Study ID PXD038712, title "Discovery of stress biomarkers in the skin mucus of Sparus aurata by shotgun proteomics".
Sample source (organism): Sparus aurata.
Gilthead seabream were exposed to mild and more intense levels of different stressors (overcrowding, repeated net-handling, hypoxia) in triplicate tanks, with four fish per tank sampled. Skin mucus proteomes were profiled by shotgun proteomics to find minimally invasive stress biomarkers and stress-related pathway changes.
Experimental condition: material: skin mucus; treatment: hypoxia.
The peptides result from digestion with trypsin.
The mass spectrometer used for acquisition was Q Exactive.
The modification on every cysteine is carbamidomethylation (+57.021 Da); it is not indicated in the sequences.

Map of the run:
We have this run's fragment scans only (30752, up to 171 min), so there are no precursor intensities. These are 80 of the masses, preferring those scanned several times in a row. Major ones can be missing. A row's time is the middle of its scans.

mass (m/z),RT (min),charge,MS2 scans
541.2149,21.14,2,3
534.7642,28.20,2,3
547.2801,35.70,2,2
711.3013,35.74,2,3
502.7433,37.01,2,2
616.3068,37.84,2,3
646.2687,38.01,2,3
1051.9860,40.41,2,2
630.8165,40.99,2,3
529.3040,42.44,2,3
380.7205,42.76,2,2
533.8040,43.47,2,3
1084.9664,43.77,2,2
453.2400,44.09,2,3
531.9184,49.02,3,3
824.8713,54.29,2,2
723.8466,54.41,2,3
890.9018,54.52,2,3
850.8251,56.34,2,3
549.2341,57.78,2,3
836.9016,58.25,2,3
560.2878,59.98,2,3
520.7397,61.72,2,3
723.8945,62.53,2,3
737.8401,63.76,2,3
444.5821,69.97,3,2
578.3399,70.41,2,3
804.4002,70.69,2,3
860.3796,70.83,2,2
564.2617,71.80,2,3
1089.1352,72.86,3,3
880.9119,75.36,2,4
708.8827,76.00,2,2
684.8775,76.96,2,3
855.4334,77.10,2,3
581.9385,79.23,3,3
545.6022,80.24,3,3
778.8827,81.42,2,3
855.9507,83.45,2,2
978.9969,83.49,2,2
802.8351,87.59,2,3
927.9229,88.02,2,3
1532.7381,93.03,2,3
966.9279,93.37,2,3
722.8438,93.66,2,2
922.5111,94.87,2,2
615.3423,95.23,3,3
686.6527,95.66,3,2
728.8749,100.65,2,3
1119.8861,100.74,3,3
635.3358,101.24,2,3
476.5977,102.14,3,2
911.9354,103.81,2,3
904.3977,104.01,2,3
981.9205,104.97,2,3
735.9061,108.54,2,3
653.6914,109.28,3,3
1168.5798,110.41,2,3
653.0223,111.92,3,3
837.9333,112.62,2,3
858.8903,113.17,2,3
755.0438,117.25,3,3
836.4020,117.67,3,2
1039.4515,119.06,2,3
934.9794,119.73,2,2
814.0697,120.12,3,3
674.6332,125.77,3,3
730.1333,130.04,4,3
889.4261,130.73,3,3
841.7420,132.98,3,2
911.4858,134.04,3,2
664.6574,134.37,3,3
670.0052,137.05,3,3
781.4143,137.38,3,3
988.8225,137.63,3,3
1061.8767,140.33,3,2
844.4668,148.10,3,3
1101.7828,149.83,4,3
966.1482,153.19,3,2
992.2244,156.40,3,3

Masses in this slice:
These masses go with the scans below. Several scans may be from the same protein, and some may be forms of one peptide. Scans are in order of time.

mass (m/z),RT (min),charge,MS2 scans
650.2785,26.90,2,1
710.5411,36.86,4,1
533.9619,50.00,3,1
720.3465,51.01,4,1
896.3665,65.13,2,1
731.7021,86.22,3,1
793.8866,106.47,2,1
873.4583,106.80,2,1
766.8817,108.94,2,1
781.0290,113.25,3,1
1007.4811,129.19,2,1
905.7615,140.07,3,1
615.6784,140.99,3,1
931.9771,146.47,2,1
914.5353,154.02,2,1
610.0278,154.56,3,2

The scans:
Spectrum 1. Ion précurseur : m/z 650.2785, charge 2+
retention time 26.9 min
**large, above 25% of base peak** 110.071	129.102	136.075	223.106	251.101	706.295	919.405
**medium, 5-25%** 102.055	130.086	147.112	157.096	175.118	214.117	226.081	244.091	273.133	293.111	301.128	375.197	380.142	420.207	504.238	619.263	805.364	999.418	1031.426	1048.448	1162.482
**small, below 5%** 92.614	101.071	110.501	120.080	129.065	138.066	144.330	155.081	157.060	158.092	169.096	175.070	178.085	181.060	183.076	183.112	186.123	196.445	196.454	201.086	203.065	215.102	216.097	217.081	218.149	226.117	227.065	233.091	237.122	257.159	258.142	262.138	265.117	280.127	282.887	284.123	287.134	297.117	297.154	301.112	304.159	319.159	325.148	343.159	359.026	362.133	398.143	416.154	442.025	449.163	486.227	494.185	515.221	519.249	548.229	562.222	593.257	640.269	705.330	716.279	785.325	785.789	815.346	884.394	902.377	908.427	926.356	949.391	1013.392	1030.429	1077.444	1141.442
Ions assigned: y1 +K at 147.11, y2 +D at 262.14, y3 +G at 319.16, y4 +T at 420.21, y7 +SYD at 785.33, y8 +V at 884.39, y9 +D at 999.42, y10 +Y at 1162.48, b2 +HY at 301.13, b3 +D at 416.15, b4 +V at 515.22, y1-18 at 129.10, y1-17 at 130.09, b3-18 at 398.14, a2 at 273.13, H immonium at 110.07, Y immonium at 136.08
Top candidate: HYDVSYDTGDK (0.98)
Source protein: Glutamate decarboxylase 3 (gad3, A0A671VKH2)
Further peaks fit a co-eluting peptide: SYENVSDEAER (2+), giving y1 at 175.12, b2 at 251.10, y2 at 304.16, y3 at 375.20, b3 at 380.14, b4 at 494.19, y4 at 504.24, b5 at 593.26, y5 at 619.26, y6 at 706.30, y7 at 805.36, y8 at 919.41, y9 at 1048.45

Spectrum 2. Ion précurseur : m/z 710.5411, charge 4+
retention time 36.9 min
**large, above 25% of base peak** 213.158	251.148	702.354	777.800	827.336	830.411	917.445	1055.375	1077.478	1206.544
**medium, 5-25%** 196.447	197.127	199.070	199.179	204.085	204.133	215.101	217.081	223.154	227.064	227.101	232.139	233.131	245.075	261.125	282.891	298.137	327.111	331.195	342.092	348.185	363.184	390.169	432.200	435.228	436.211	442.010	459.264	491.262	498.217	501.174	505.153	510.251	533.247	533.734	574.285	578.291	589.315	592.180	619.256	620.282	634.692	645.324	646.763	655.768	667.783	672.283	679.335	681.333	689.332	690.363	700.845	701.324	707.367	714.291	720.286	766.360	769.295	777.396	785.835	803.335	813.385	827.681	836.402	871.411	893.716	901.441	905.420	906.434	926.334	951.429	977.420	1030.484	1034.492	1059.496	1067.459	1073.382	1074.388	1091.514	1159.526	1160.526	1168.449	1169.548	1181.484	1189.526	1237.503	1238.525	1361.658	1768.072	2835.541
Ions assigned: y3 +TDK at 363.18, y6 +STR at 707.37, y7 +E at 836.40, y8 +D at 951.43, y9^2+ +D at 533.73, y10 +D at 1181.48, y11^2+ +E at 655.77, y12^2+ +E at 720.29, y13^2+ +D at 777.80, y14^2+ +V at 827.34, b2 +ED at 245.08, b9 at 1073.38, y11-18^2+ at 646.76, y13-17^2+ at 769.30, b2-18 at 227.06, b3-18 at 342.09, b8-18 at 926.33, b9-18 at 1055.38, b10-18 at 1168.45, a2 at 217.08, int(PEDKDE) at 714.29, b9 isotope at 1074.39
Top candidate: EDDPEDKDEIVDEEDDDESTRTDK (0.99)
Source protein: Endoplasmin (HSP90B1, A0A671XH81)
Further peaks fit a co-eluting peptide: SPCCSPLSTPCR (2+), giving y3 at 432.20, b4 at 505.15, y4 at 533.25, b5 at 592.18, y5 at 620.28, y7 at 830.41, y8 at 917.45, y9 at 1077.48, y10 at 1237.50

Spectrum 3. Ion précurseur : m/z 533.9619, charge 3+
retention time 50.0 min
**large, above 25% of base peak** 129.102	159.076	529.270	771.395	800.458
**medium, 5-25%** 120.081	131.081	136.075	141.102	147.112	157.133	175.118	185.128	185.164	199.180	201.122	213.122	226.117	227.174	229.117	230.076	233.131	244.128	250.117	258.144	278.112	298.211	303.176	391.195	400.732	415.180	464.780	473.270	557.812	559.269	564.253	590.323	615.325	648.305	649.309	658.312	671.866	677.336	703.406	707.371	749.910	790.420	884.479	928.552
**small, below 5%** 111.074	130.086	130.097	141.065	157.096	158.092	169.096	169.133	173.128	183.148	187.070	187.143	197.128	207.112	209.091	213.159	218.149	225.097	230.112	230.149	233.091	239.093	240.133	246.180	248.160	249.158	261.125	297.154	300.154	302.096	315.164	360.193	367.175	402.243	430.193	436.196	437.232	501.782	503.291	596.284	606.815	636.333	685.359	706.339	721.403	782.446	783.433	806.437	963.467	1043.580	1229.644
Ions assigned: y1 +R at 175.12, y3 +QV at 402.24, y4 +T at 503.29, y5 +S at 590.32, y6 +I at 703.41, y7 +P at 800.46, y7^2+ at 400.73, y8 +K at 928.55, y8^2+ at 464.78, y9 +D at 1043.58, y10^2+ +A at 557.81, y11 +D at 1229.64, y11^2+ at 615.33, y12^2+ +I at 671.87, y13^2+ +V at 721.40, y14^2+ +G at 749.91, b2 +TG at 159.08, b3 +V at 258.14, y1-17 at 158.09, y7-18 at 782.45, y7-17 at 783.43, y11-17^2+ at 606.82, b2-18 at 141.07, b3-18 at 240.13, a2 at 131.08, a3 at 230.15, int(IDA) at 300.15, int(DAD) at 302.10, int(ADK) at 315.16, int(IDAD) at 415.18, int(DADK) at 430.19
Top candidate: TGVIDADKPISTQVR (0.99)
Source protein: Cytoplasmic dynein 1 heavy chain 1 (DYNC1H1, A0A671V6I0)

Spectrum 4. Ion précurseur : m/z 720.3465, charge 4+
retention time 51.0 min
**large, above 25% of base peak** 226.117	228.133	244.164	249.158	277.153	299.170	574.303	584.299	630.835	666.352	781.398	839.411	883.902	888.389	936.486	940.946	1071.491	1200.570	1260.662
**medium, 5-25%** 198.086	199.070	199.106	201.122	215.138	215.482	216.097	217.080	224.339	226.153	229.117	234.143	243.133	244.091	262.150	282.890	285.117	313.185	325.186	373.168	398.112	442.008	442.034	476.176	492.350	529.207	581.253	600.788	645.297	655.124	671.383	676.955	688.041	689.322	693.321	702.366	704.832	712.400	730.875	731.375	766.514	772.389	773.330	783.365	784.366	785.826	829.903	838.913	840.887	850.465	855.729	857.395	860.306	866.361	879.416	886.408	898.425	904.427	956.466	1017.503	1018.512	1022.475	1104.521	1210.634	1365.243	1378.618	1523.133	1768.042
Ions assigned: y2 +PK at 244.16, y6 at 584.30, y7 +K at 712.40, y9 +SH at 936.49, y12 +PQV at 1260.66, y12^2+ at 630.84, y13^2+ +A at 666.35, y14^2+ +E at 730.88, y15^2+ +T at 781.40, y16^2+ +D at 838.91, y17^2+ +M at 904.43, y25^3+ at 898.43, b3 +GQI at 299.17, b8 at 857.40, b9 +V at 956.47, b10 +D at 1071.49, y2-18 at 226.15, y15-18^2+ at 772.39, y16-18^2+ at 829.90, int(GGE) at 244.09, int(PQV) at 325.19, int(EDK) at 373.17, y14^2+ isotope at 731.38, y16^2+ isotope at 839.41
Top candidate: GQIEDKADVDMDTEAPQVSHKPGGEPK (0.99)
Source protein: Cytoplasmic dynein 1 heavy chain 1 (DYNC1H1, A0A671V6I0)

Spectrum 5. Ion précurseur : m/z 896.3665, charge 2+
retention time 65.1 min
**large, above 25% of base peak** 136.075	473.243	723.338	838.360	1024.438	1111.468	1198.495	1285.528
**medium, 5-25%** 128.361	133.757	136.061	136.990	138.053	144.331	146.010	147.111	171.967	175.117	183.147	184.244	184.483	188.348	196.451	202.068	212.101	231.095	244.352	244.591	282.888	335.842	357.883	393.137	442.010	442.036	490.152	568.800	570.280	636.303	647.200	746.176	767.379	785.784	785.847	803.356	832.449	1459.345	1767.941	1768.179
Ions assigned: y1 +R at 175.12, y5 at 473.24, y6 +Y at 636.30, y7 +S at 723.34, y8 +D at 838.36, y9 +W at 1024.44, y10 +S at 1111.47, y11 +S at 1198.50, y12 +S at 1285.53, b4 at 393.14, b5-17 at 490.15, Y immonium at 136.08
Top candidate: GGYDNSSSWDSYPSGGR (0.99)
Source protein: Heterogeneous nuclear ribonucleoprotein K (HNRNPK, A0A671V346)

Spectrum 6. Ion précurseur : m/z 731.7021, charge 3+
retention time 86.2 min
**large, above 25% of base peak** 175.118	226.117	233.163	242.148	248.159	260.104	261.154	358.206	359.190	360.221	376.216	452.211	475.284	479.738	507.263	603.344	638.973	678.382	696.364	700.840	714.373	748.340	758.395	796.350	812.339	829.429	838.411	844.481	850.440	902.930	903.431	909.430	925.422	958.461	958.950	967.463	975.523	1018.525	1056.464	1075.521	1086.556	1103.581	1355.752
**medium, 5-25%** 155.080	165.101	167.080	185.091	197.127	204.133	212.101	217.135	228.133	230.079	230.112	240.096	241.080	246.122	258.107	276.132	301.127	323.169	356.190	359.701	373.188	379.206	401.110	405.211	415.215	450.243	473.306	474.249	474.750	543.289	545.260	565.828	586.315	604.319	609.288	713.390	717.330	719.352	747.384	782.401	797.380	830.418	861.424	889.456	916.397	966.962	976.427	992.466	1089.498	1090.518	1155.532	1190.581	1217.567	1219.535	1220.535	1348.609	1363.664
Ions assigned: y2 +GK at 204.13, y3 +G at 261.15, y4 +V at 360.22, y5 +L at 473.31, y11^2+ at 565.83, y13 +PQ at 1355.75, y13^2+ at 678.38, y14^2+ +C at 758.40, y15^2+ +C at 838.41, y16^2+ +E at 902.93, b16^2+ at 966.96, a2 at 233.16, y16^2+ isotope at 903.43, b16^2+ isotope at 967.46
Top candidate: LFQECCPQSTDRVVLVGGK (0.90)
Source protein: Heterogeneous nuclear ribonucleoprotein K (HNRNPK, A0A671V346)
Further peaks fit a co-eluting peptide: LQHAGPPQEMQMLQQVQTK (3+), giving b2 at 242.15, y2 at 248.16, y3 at 376.22, b3 at 379.21, b4 at 450.24, y4 at 475.28, b5 at 507.26, y5 at 603.34, b6 at 604.32, b8 at 829.43, y7 at 844.48, b9 at 958.46, y8 at 975.52, y9 at 1103.58, b11 at 1217.57, b12 at 1348.61, y11 at 1363.66

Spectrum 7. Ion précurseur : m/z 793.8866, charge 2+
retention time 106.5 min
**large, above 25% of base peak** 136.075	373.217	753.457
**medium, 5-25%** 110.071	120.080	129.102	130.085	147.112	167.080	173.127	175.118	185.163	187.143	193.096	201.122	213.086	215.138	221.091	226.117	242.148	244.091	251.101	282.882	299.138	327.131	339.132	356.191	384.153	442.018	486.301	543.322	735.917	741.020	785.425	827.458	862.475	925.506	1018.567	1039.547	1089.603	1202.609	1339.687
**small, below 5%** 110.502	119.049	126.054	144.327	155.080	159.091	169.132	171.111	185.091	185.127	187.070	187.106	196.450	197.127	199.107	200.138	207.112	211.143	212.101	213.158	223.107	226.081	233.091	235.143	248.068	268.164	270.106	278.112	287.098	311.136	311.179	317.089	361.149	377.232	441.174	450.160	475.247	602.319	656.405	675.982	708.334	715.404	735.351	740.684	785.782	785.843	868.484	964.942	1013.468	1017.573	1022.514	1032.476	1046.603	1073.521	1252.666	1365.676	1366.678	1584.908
Ions assigned: y1 +R at 175.12, y6 at 602.32, y7 +L at 715.40, y8 +F at 862.48, y10 +GV at 1018.57, y11 +A at 1089.60, y12 +Y at 1252.67, y13 +S at 1339.69, b2 +SC at 248.07, b3-18 at 317.09, F immonium at 120.08, Y immonium at 136.08
Top candidate: SCSYAGVFLVEGAAR (0.90)
Source protein: Link domain-containing protein (A0A671XY88)
Further peaks fit a co-eluting peptide: GYYYNGDPLGLPTR (2+), giving b2 at 221.09, y3 at 373.22, b3 at 384.15, y4 at 486.30, y5 at 543.32, y6 at 656.41, y7 at 753.46, y8 at 868.48, y9 at 925.51, y10 at 1039.55, y11 at 1202.61, y12 at 1365.68

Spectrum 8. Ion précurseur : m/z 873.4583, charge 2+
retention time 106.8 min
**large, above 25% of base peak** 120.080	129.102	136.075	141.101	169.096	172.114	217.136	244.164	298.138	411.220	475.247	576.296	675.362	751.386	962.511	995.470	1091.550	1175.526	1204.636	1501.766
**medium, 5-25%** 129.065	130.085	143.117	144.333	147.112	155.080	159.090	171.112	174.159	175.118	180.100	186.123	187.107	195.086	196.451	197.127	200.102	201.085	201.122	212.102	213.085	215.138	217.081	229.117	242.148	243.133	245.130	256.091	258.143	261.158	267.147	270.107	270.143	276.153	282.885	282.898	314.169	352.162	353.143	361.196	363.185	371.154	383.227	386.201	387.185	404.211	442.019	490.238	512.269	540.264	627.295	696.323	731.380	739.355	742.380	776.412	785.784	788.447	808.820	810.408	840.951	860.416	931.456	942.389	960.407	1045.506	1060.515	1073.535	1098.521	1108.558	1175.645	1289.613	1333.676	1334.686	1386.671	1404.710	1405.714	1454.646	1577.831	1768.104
Ions assigned: y1 +K at 147.11, y2 +E at 276.15, y3 +Q at 404.21, y4 +A at 475.25, y5 +T at 576.30, y6 +V at 675.36, y7 +I at 788.45, y9 +SS at 962.51, y10 +E at 1091.55, y11 +L at 1204.64, y12 +E at 1333.68, y13 +A at 1404.71, y14 +P at 1501.77, y14^2+ at 751.39, b2 +MI at 245.13, y1-18 at 129.10, y1-17 at 130.09, y2-18 at 258.14, y3-18 at 386.20, y3-17 at 387.19, y10-18 at 1073.54, y14-18^2+ at 742.38, a2 at 217.14, int(PAE) at 298.14, int(AEL) at 314.17, int(IPAE) at 411.22, int(PAELE) at 540.26, int(PAELES) at 627.30, y12 isotope at 1334.69, y13 isotope at 1405.71
Top candidate: MIPAELESSIVTAQEK (0.90)
Source protein: Glutamate decarboxylase 3 (gad3, A0A671VKH2)

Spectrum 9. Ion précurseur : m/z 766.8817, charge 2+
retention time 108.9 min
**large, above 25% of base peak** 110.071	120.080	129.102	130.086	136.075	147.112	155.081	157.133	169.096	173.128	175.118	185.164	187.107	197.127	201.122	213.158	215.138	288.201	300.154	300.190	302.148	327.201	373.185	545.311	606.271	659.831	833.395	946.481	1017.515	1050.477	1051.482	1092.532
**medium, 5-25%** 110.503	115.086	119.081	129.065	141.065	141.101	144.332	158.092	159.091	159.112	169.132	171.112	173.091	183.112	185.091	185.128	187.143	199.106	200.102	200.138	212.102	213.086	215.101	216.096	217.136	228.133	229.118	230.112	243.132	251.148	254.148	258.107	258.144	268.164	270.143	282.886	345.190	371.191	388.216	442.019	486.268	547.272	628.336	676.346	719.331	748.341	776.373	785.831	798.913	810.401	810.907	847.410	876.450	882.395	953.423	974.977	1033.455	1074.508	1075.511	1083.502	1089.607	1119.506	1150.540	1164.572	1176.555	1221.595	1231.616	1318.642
Ions assigned: y1 +K at 147.11, y6 at 606.27, y8 +GL at 776.37, y9 +G at 833.40, y10 +I at 946.48, y11 +A at 1017.52, y12 +F at 1164.57, y13 +G at 1221.60, y14^2+ +P at 659.83, b2 +DV at 215.10, y1-18 at 129.10, y1-17 at 130.09, y2-18 at 258.14, a2 at 187.11, F immonium at 120.08
Top candidate: DVPGFAIGGLSGGEEK (0.99)
Source protein: Queuine tRNA-ribosyltransferase catalytic subunit 1 (QTRT1, A0A671YV07)
Further peaks fit a co-eluting peptide: SLVYINNNQVVPAYSNDDLR (3+), giving y1 at 175.12, b2 at 201.12, y2 at 288.20, b3 at 300.19, y6 at 719.33, y7 at 882.40, y8 at 953.42, y9 at 1050.48

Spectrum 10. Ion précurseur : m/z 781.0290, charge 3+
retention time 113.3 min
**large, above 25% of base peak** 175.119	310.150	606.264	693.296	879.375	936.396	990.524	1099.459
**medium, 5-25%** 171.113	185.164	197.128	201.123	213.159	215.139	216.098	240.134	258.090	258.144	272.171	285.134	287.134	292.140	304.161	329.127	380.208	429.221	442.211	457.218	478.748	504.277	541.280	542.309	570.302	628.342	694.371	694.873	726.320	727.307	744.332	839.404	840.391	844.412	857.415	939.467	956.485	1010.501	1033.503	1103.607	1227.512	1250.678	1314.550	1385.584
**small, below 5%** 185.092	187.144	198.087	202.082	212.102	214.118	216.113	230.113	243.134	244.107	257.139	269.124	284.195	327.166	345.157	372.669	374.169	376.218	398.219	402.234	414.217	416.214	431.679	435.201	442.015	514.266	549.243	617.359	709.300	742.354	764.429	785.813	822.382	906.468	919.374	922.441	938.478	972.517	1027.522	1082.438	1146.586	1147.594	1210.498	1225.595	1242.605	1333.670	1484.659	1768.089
Ions assigned: y1 +R at 175.12, y2 +E at 304.16, y3 +M at 435.20, y4 +N at 549.24, y5 +G at 606.26, y6 +S at 693.30, y7 +W at 879.38, y8 +G at 936.40, y9 +Y at 1099.46, y10 +Q at 1227.51, y11 +S at 1314.55, y12 +A at 1385.58, y13 +V at 1484.66, b2 +LT at 215.14, b4 +NS at 416.21, b7 +PCA at 744.33, b8 +L at 857.42, b9 +V at 956.49, b10 +A at 1027.52, b12 +SQ at 1242.61, y2-17 at 287.13, y7-17^2+ at 431.68, y8-17 at 919.37, y9-17 at 1082.44, y10-17 at 1210.50, b2-18 at 197.13, b7-18 at 726.32, b7-17 at 727.31, b8-18 at 839.40, b8-17 at 840.39, b9-18 at 938.48, b9-17 at 939.47, b10-17 at 1010.50, b12-17 at 1225.60, a2 at 187.14, int(VA) at 171.11, int(SP) at 185.09, int(LV-28) at 185.16, int(TN-18) at 198.09, int(NS) at 202.08, int(LV) at 213.16, int(TN) at 216.10, int(GW-28) at 216.11, int(VAS-18) at 240.13, int(GW) at 244.11, int(PC) at 258.09, int(VAS) at 258.14, int(ALV) at 284.20, int(PCA) at 329.13, int(CAL) at 345.16, int(PCAL) at 442.21, int(PCALV) at 541.28
Top candidate: LTNSPCALVASQYGWSGNMER (0.99)
Source protein: Endoplasmin (HSP90B1, A0A671XH81)
Further peaks fit a co-eluting peptide: TAHFLPEFLGATQK (2+), giving b3 at 310.15, y3 at 376.22, b4 at 457.22, y5 at 504.28, b5 at 570.30, y6 at 617.36, y7 at 764.43, y9 at 990.52, y10 at 1103.61, y11 at 1250.68

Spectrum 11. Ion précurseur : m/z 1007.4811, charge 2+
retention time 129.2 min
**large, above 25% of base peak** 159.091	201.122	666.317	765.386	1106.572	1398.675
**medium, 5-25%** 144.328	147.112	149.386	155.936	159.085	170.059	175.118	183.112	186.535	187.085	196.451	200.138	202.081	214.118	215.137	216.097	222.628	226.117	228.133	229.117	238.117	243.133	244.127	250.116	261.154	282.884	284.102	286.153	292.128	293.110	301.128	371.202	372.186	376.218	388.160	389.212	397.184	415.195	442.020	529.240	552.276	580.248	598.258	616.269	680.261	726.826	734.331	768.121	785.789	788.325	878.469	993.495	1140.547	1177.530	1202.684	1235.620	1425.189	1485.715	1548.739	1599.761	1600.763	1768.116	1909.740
Ions assigned: y1 +K at 147.11, y2 +N at 261.15, y3 +Q at 389.21, y4 +Y at 552.28, y5 +N at 666.32, y6 +V at 765.39, y7 +L at 878.47, y8 +D at 993.50, y9 +L at 1106.57, y10 +E at 1235.62, y11 +Y at 1398.68, y12 +S at 1485.72, y13 +N at 1599.76, b2 +EV at 229.12, b3 +W at 415.20, b4 +N at 529.24, b5 +S at 616.27, y2-17 at 244.13, y3-18 at 371.20, y3-17 at 372.19, b3-18 at 397.18, b5-18 at 598.26, a2 at 201.12, int(NS) at 202.08, int(VN) at 214.12, int(EL-28) at 215.14, int(EL) at 243.13, int(VW) at 286.15, int(YQ) at 292.13, int(YE) at 293.11, int(WN) at 301.13, int(WNS) at 388.16, W immonium at 159.09
Top candidate: EVWNSYELDLVNYQNK (0.99)
Source protein: Cytoplasmic dynein 1 heavy chain 1 (DYNC1H1, A0A671V6I0)

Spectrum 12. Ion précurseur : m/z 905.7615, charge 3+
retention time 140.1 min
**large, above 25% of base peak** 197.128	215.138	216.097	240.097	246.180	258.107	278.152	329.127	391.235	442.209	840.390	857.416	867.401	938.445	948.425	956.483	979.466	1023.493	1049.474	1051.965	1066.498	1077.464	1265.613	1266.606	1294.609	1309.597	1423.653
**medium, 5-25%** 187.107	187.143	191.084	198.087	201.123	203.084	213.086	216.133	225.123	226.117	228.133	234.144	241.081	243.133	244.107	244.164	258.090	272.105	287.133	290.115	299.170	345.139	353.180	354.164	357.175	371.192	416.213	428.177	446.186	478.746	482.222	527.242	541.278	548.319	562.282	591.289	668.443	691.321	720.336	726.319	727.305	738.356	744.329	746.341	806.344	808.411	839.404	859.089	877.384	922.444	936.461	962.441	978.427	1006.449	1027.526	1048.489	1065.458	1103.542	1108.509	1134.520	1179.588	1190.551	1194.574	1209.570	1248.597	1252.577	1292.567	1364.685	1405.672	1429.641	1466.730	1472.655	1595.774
Ions assigned: y2 +MK at 278.15, y3 +I at 391.24, y7 at 922.44, y8 +G at 979.47, y9 +S at 1066.50, y10 +W at 1252.58, y11 +G at 1309.60, y12 +Y at 1472.66, b2 +LT at 215.14, b4 +NS at 416.21, b7 +PCA at 744.33, b8 +L at 857.42, b9 +V at 956.48, b10 +A at 1027.53, b13 +SQY at 1405.67, y8-17 at 962.44, y9-18 at 1048.49, y9-17 at 1049.47, y11-17 at 1292.57, b2-18 at 197.13, b7-18 at 726.32, b7-17 at 727.31, b8-18 at 839.40, b8-17 at 840.39, a2 at 187.14, int(ASQ) at 287.13, int(PCA) at 329.13, int(PCAL) at 442.21, int(PCALV) at 541.28
Top candidate: LTNSPCALVASQYGWSGN[+0.9840]MERIMK picked at isotope +1 (0.80); another sequence or form (0.20)
Source protein: Endoplasmin (HSP90B1, A0A671XH81), if the peptide is right

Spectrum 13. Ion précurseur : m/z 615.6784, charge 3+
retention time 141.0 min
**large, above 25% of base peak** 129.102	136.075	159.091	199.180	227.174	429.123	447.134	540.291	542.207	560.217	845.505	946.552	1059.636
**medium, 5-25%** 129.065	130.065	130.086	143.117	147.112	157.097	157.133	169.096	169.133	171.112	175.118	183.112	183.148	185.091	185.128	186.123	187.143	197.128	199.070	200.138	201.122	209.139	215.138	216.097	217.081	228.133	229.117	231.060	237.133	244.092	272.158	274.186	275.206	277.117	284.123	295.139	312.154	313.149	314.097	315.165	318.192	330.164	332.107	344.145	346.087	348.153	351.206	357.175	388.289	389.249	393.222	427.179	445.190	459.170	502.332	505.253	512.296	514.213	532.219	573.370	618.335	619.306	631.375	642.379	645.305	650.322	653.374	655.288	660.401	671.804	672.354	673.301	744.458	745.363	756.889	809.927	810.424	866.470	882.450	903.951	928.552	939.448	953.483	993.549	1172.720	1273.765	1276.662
Ions assigned: y1 +K at 147.11, y2 +K at 275.21, y3 +L at 388.29, y4 +N at 502.33, y5 +E at 631.38, y6 +L at 744.46, y7 +T at 845.51, y8 +T at 946.55, y9 +I at 1059.64, y10 +I at 1172.72, y11 +T at 1273.77, y14^2+ +DDD at 809.93, y15^2+ +L at 866.47, b2 +IL at 227.17, b6 at 673.30, y1-18 at 129.10, y1-17 at 130.09, b6-18 at 655.29, a2 at 199.18, a6 at 645.31, int(DTI-18) at 312.15, int(DDT-18) at 314.10, int(DTI) at 330.16, int(DDT) at 332.11, int(LDD) at 344.15, int(DDD) at 346.09, int(LEN) at 357.18, int(DDTI) at 445.19, int(DDDT) at 447.13, int(LDDD) at 459.17, y14^2+ isotope at 810.42
Top candidate: ILDDDTIITTLENLKK (0.99)
Source protein: Cytoplasmic dynein 1 heavy chain 1 (DYNC1H1, A0A671V6I0)

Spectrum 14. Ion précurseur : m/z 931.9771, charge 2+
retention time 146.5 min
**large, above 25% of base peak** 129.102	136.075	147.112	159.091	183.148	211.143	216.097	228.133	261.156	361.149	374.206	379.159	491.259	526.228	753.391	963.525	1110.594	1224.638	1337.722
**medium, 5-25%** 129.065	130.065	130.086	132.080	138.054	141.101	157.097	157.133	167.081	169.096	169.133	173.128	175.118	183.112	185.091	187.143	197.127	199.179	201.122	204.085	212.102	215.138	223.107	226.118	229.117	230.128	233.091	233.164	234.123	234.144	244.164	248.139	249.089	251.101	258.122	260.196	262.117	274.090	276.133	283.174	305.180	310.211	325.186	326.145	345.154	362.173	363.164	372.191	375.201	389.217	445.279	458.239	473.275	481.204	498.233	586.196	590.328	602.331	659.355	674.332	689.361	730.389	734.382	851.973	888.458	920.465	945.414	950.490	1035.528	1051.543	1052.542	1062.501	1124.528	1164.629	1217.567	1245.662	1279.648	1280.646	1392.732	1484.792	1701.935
Ions assigned: y1 +K at 147.11, y2 +S at 234.14, y3 +A at 305.18, y4 +W at 491.26, y5 +V at 590.33, y6 +Y at 753.39, y8 +PI at 963.53, y9 +F at 1110.59, y10 +N at 1224.64, y11 +I at 1337.72, y12 +F at 1484.79, b2 +YS at 251.10, b3 +Q at 379.16, b4 +F at 526.23, y1-18 at 129.10, y1-17 at 130.09, y12-17^2+ at 734.38, b2-18 at 233.09, b3-18 at 361.15, a2 at 223.11, a4 at 498.23, int(PI-28) at 183.15, int(PI) at 211.14, int(SQ) at 216.10, int(IN) at 228.13, int(WA-28) at 230.13, int(FI-28) at 233.16, int(NF-28) at 234.12, int(QF-28) at 248.14, int(WA) at 258.12, int(FI) at 261.16, int(NF) at 262.12, int(QF) at 276.13, int(WAS) at 345.15, int(SQF) at 363.16, int(PIY) at 374.21, int(FIN) at 375.20, int(QFI) at 389.22, int(PIYV) at 473.28, int(PIYVW) at 659.36, int(PIYVWA) at 730.39, Y immonium at 136.08, W immonium at 159.09
Top candidate: YSQFINFPIYVWASK (0.99)
Source protein: Endoplasmin (HSP90B1, A0A671XH81)

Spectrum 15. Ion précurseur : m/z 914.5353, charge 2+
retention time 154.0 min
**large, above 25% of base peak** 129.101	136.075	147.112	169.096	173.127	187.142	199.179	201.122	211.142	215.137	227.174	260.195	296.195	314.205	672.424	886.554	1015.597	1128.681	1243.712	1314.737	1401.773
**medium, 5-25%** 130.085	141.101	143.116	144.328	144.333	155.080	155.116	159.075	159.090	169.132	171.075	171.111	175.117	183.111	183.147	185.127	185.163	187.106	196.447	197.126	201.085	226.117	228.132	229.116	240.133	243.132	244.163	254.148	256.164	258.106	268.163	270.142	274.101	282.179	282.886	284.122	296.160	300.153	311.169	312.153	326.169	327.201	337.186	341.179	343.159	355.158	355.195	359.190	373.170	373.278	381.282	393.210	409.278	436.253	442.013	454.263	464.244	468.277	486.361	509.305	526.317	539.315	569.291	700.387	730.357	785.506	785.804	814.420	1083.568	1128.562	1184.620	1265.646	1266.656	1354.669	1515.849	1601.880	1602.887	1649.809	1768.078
Ions assigned: y1 +K at 147.11, y2 +L at 260.20, y3 +L at 373.28, y4 +I at 486.36, y6 +GE at 672.42, y7 +I at 785.51, y8 +T at 886.55, y9 +E at 1015.60, y10 +I at 1128.68, y11 +D at 1243.71, y12 +A at 1314.74, y13 +S at 1401.77, y15 +SI at 1601.88, b2 +IL at 227.17, b3 +S at 314.21, b7 at 700.39, y1-18 at 129.10, y1-17 at 130.09, b3-18 at 296.20, b4-18 at 409.28, a2 at 199.18, int(SAD) at 274.10, int(ADI) at 300.15, int(SISA) at 359.19, y15 isotope at 1602.89
Top candidate: ILSISADIETIGEILLK (0.99)
Source protein: Heterogeneous nuclear ribonucleoprotein K (HNRNPK, A0A671V346)

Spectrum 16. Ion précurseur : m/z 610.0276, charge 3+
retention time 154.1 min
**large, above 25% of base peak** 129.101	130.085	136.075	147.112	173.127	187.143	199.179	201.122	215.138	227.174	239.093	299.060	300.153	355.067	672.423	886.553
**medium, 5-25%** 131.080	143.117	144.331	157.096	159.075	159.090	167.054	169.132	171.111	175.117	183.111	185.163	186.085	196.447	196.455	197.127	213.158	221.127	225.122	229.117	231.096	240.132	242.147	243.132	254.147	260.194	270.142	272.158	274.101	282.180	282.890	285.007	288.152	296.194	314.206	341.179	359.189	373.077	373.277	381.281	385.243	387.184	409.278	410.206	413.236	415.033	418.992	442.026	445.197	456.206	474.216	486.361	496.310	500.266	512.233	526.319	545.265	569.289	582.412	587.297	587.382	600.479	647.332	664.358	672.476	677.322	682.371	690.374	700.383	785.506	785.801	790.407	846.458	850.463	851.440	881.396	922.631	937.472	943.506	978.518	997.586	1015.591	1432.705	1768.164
Same neutral mass as scan 15, in a different charge state and at about the same time. The peaks in common include scan 15's y1, y2, y3, y4, y6, y7, y8 and y9.
Ions assigned: y1 +K at 147.11, y2 +L at 260.19, y3 +L at 373.28, y3^2+ at 187.14, y4 +I at 486.36, y6 +GE at 672.42, y7 +I at 785.51, y8 +T at 886.55, y9 +E at 1015.59, b2 +IL at 227.17, b3 +S at 314.21, b7 at 700.38, y1-18 at 129.10, y1-17 at 130.09, y9-18 at 997.59, b3-18 at 296.19, b4-18 at 409.28, b5-18 at 496.31, b7-18 at 682.37, a2 at 199.18, int(ISA-18) at 254.15, int(SIS-18) at 270.14, int(ISA) at 272.16, int(SAD) at 274.10, int(SIS) at 288.15, int(ADI) at 300.15, int(SISA) at 359.19, int(ISAD) at 387.18, int(IGEI) at 413.24
Top candidate: ILSISADIETIGEILLK (0.99)
Source protein: Heterogeneous nuclear ribonucleoprotein K (HNRNPK, A0A671V346)

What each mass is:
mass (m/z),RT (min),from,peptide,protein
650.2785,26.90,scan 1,HYDVSYDTGDK,gad3
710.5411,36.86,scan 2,EDDPEDKDEIVDEEDDDESTRTDK,HSP90B1
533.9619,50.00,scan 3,TGVIDADKPISTQVR,DYNC1H1
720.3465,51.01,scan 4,GQIEDKADVDMDTEAPQVSHKPGGEPK,DYNC1H1
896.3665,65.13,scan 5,GGYDNSSSWDSYPSGGR,HNRNPK
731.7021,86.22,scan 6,LFQECCPQSTDRVVLVGGK,HNRNPK
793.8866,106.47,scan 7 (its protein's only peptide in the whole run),SCSYAGVFLVEGAAR,Link domain-containing protein (A0A671XY88) (rests on one peptide)
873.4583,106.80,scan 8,MIPAELESSIVTAQEK,gad3
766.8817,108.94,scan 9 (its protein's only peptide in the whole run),DVPGFAIGGLSGGEEK,QTRT1 (rests on one peptide)
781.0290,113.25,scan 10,LTNSPCALVASQYGWSGNMER,HSP90B1
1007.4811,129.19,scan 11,EVWNSYELDLVNYQNK,DYNC1H1
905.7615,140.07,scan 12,LTNSPCALVASQYGWSGN[+0.9840]MERIMK picked at isotope +1 (uncertain),"HSP90B1, if the peptide is right"
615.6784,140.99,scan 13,ILDDDTIITTLENLKK,DYNC1H1
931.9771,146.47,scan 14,YSQFINFPIYVWASK,HSP90B1
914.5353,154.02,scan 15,ILSISADIETIGEILLK,HNRNPK
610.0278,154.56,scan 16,ILSISADIETIGEILLK,HNRNPK

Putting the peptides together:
- Scans 1 and 8: 2 peptides of Glutamate decarboxylase 3 (gad3, A0A671VKH2). These scans cover residues 261-276 and 383-393 of its 536 residues.
- Scans 2, 10 and 14: 3 peptides of Endoplasmin (HSP90B1, A0A671XH81). These scans cover residues 271-285, 645-665 and 781-804 of its 840 residues. Scan 12 may belong here too.
- Scans 3, 4, 11 and 13: 4 peptides of Cytoplasmic dynein 1 heavy chain 1 (DYNC1H1, A0A671V6I0). These scans cover residues 120-134, 926-952, 1466-1481 and 3756-3771 of its 4640 residues.
- Scans 5, 6, 15 and 16: 3 peptides of Heterogeneous nuclear ribonucleoprotein K (HNRNPK, A0A671V346). These scans cover residues 87-103, 156-174 and 334-350 of its 436 residues.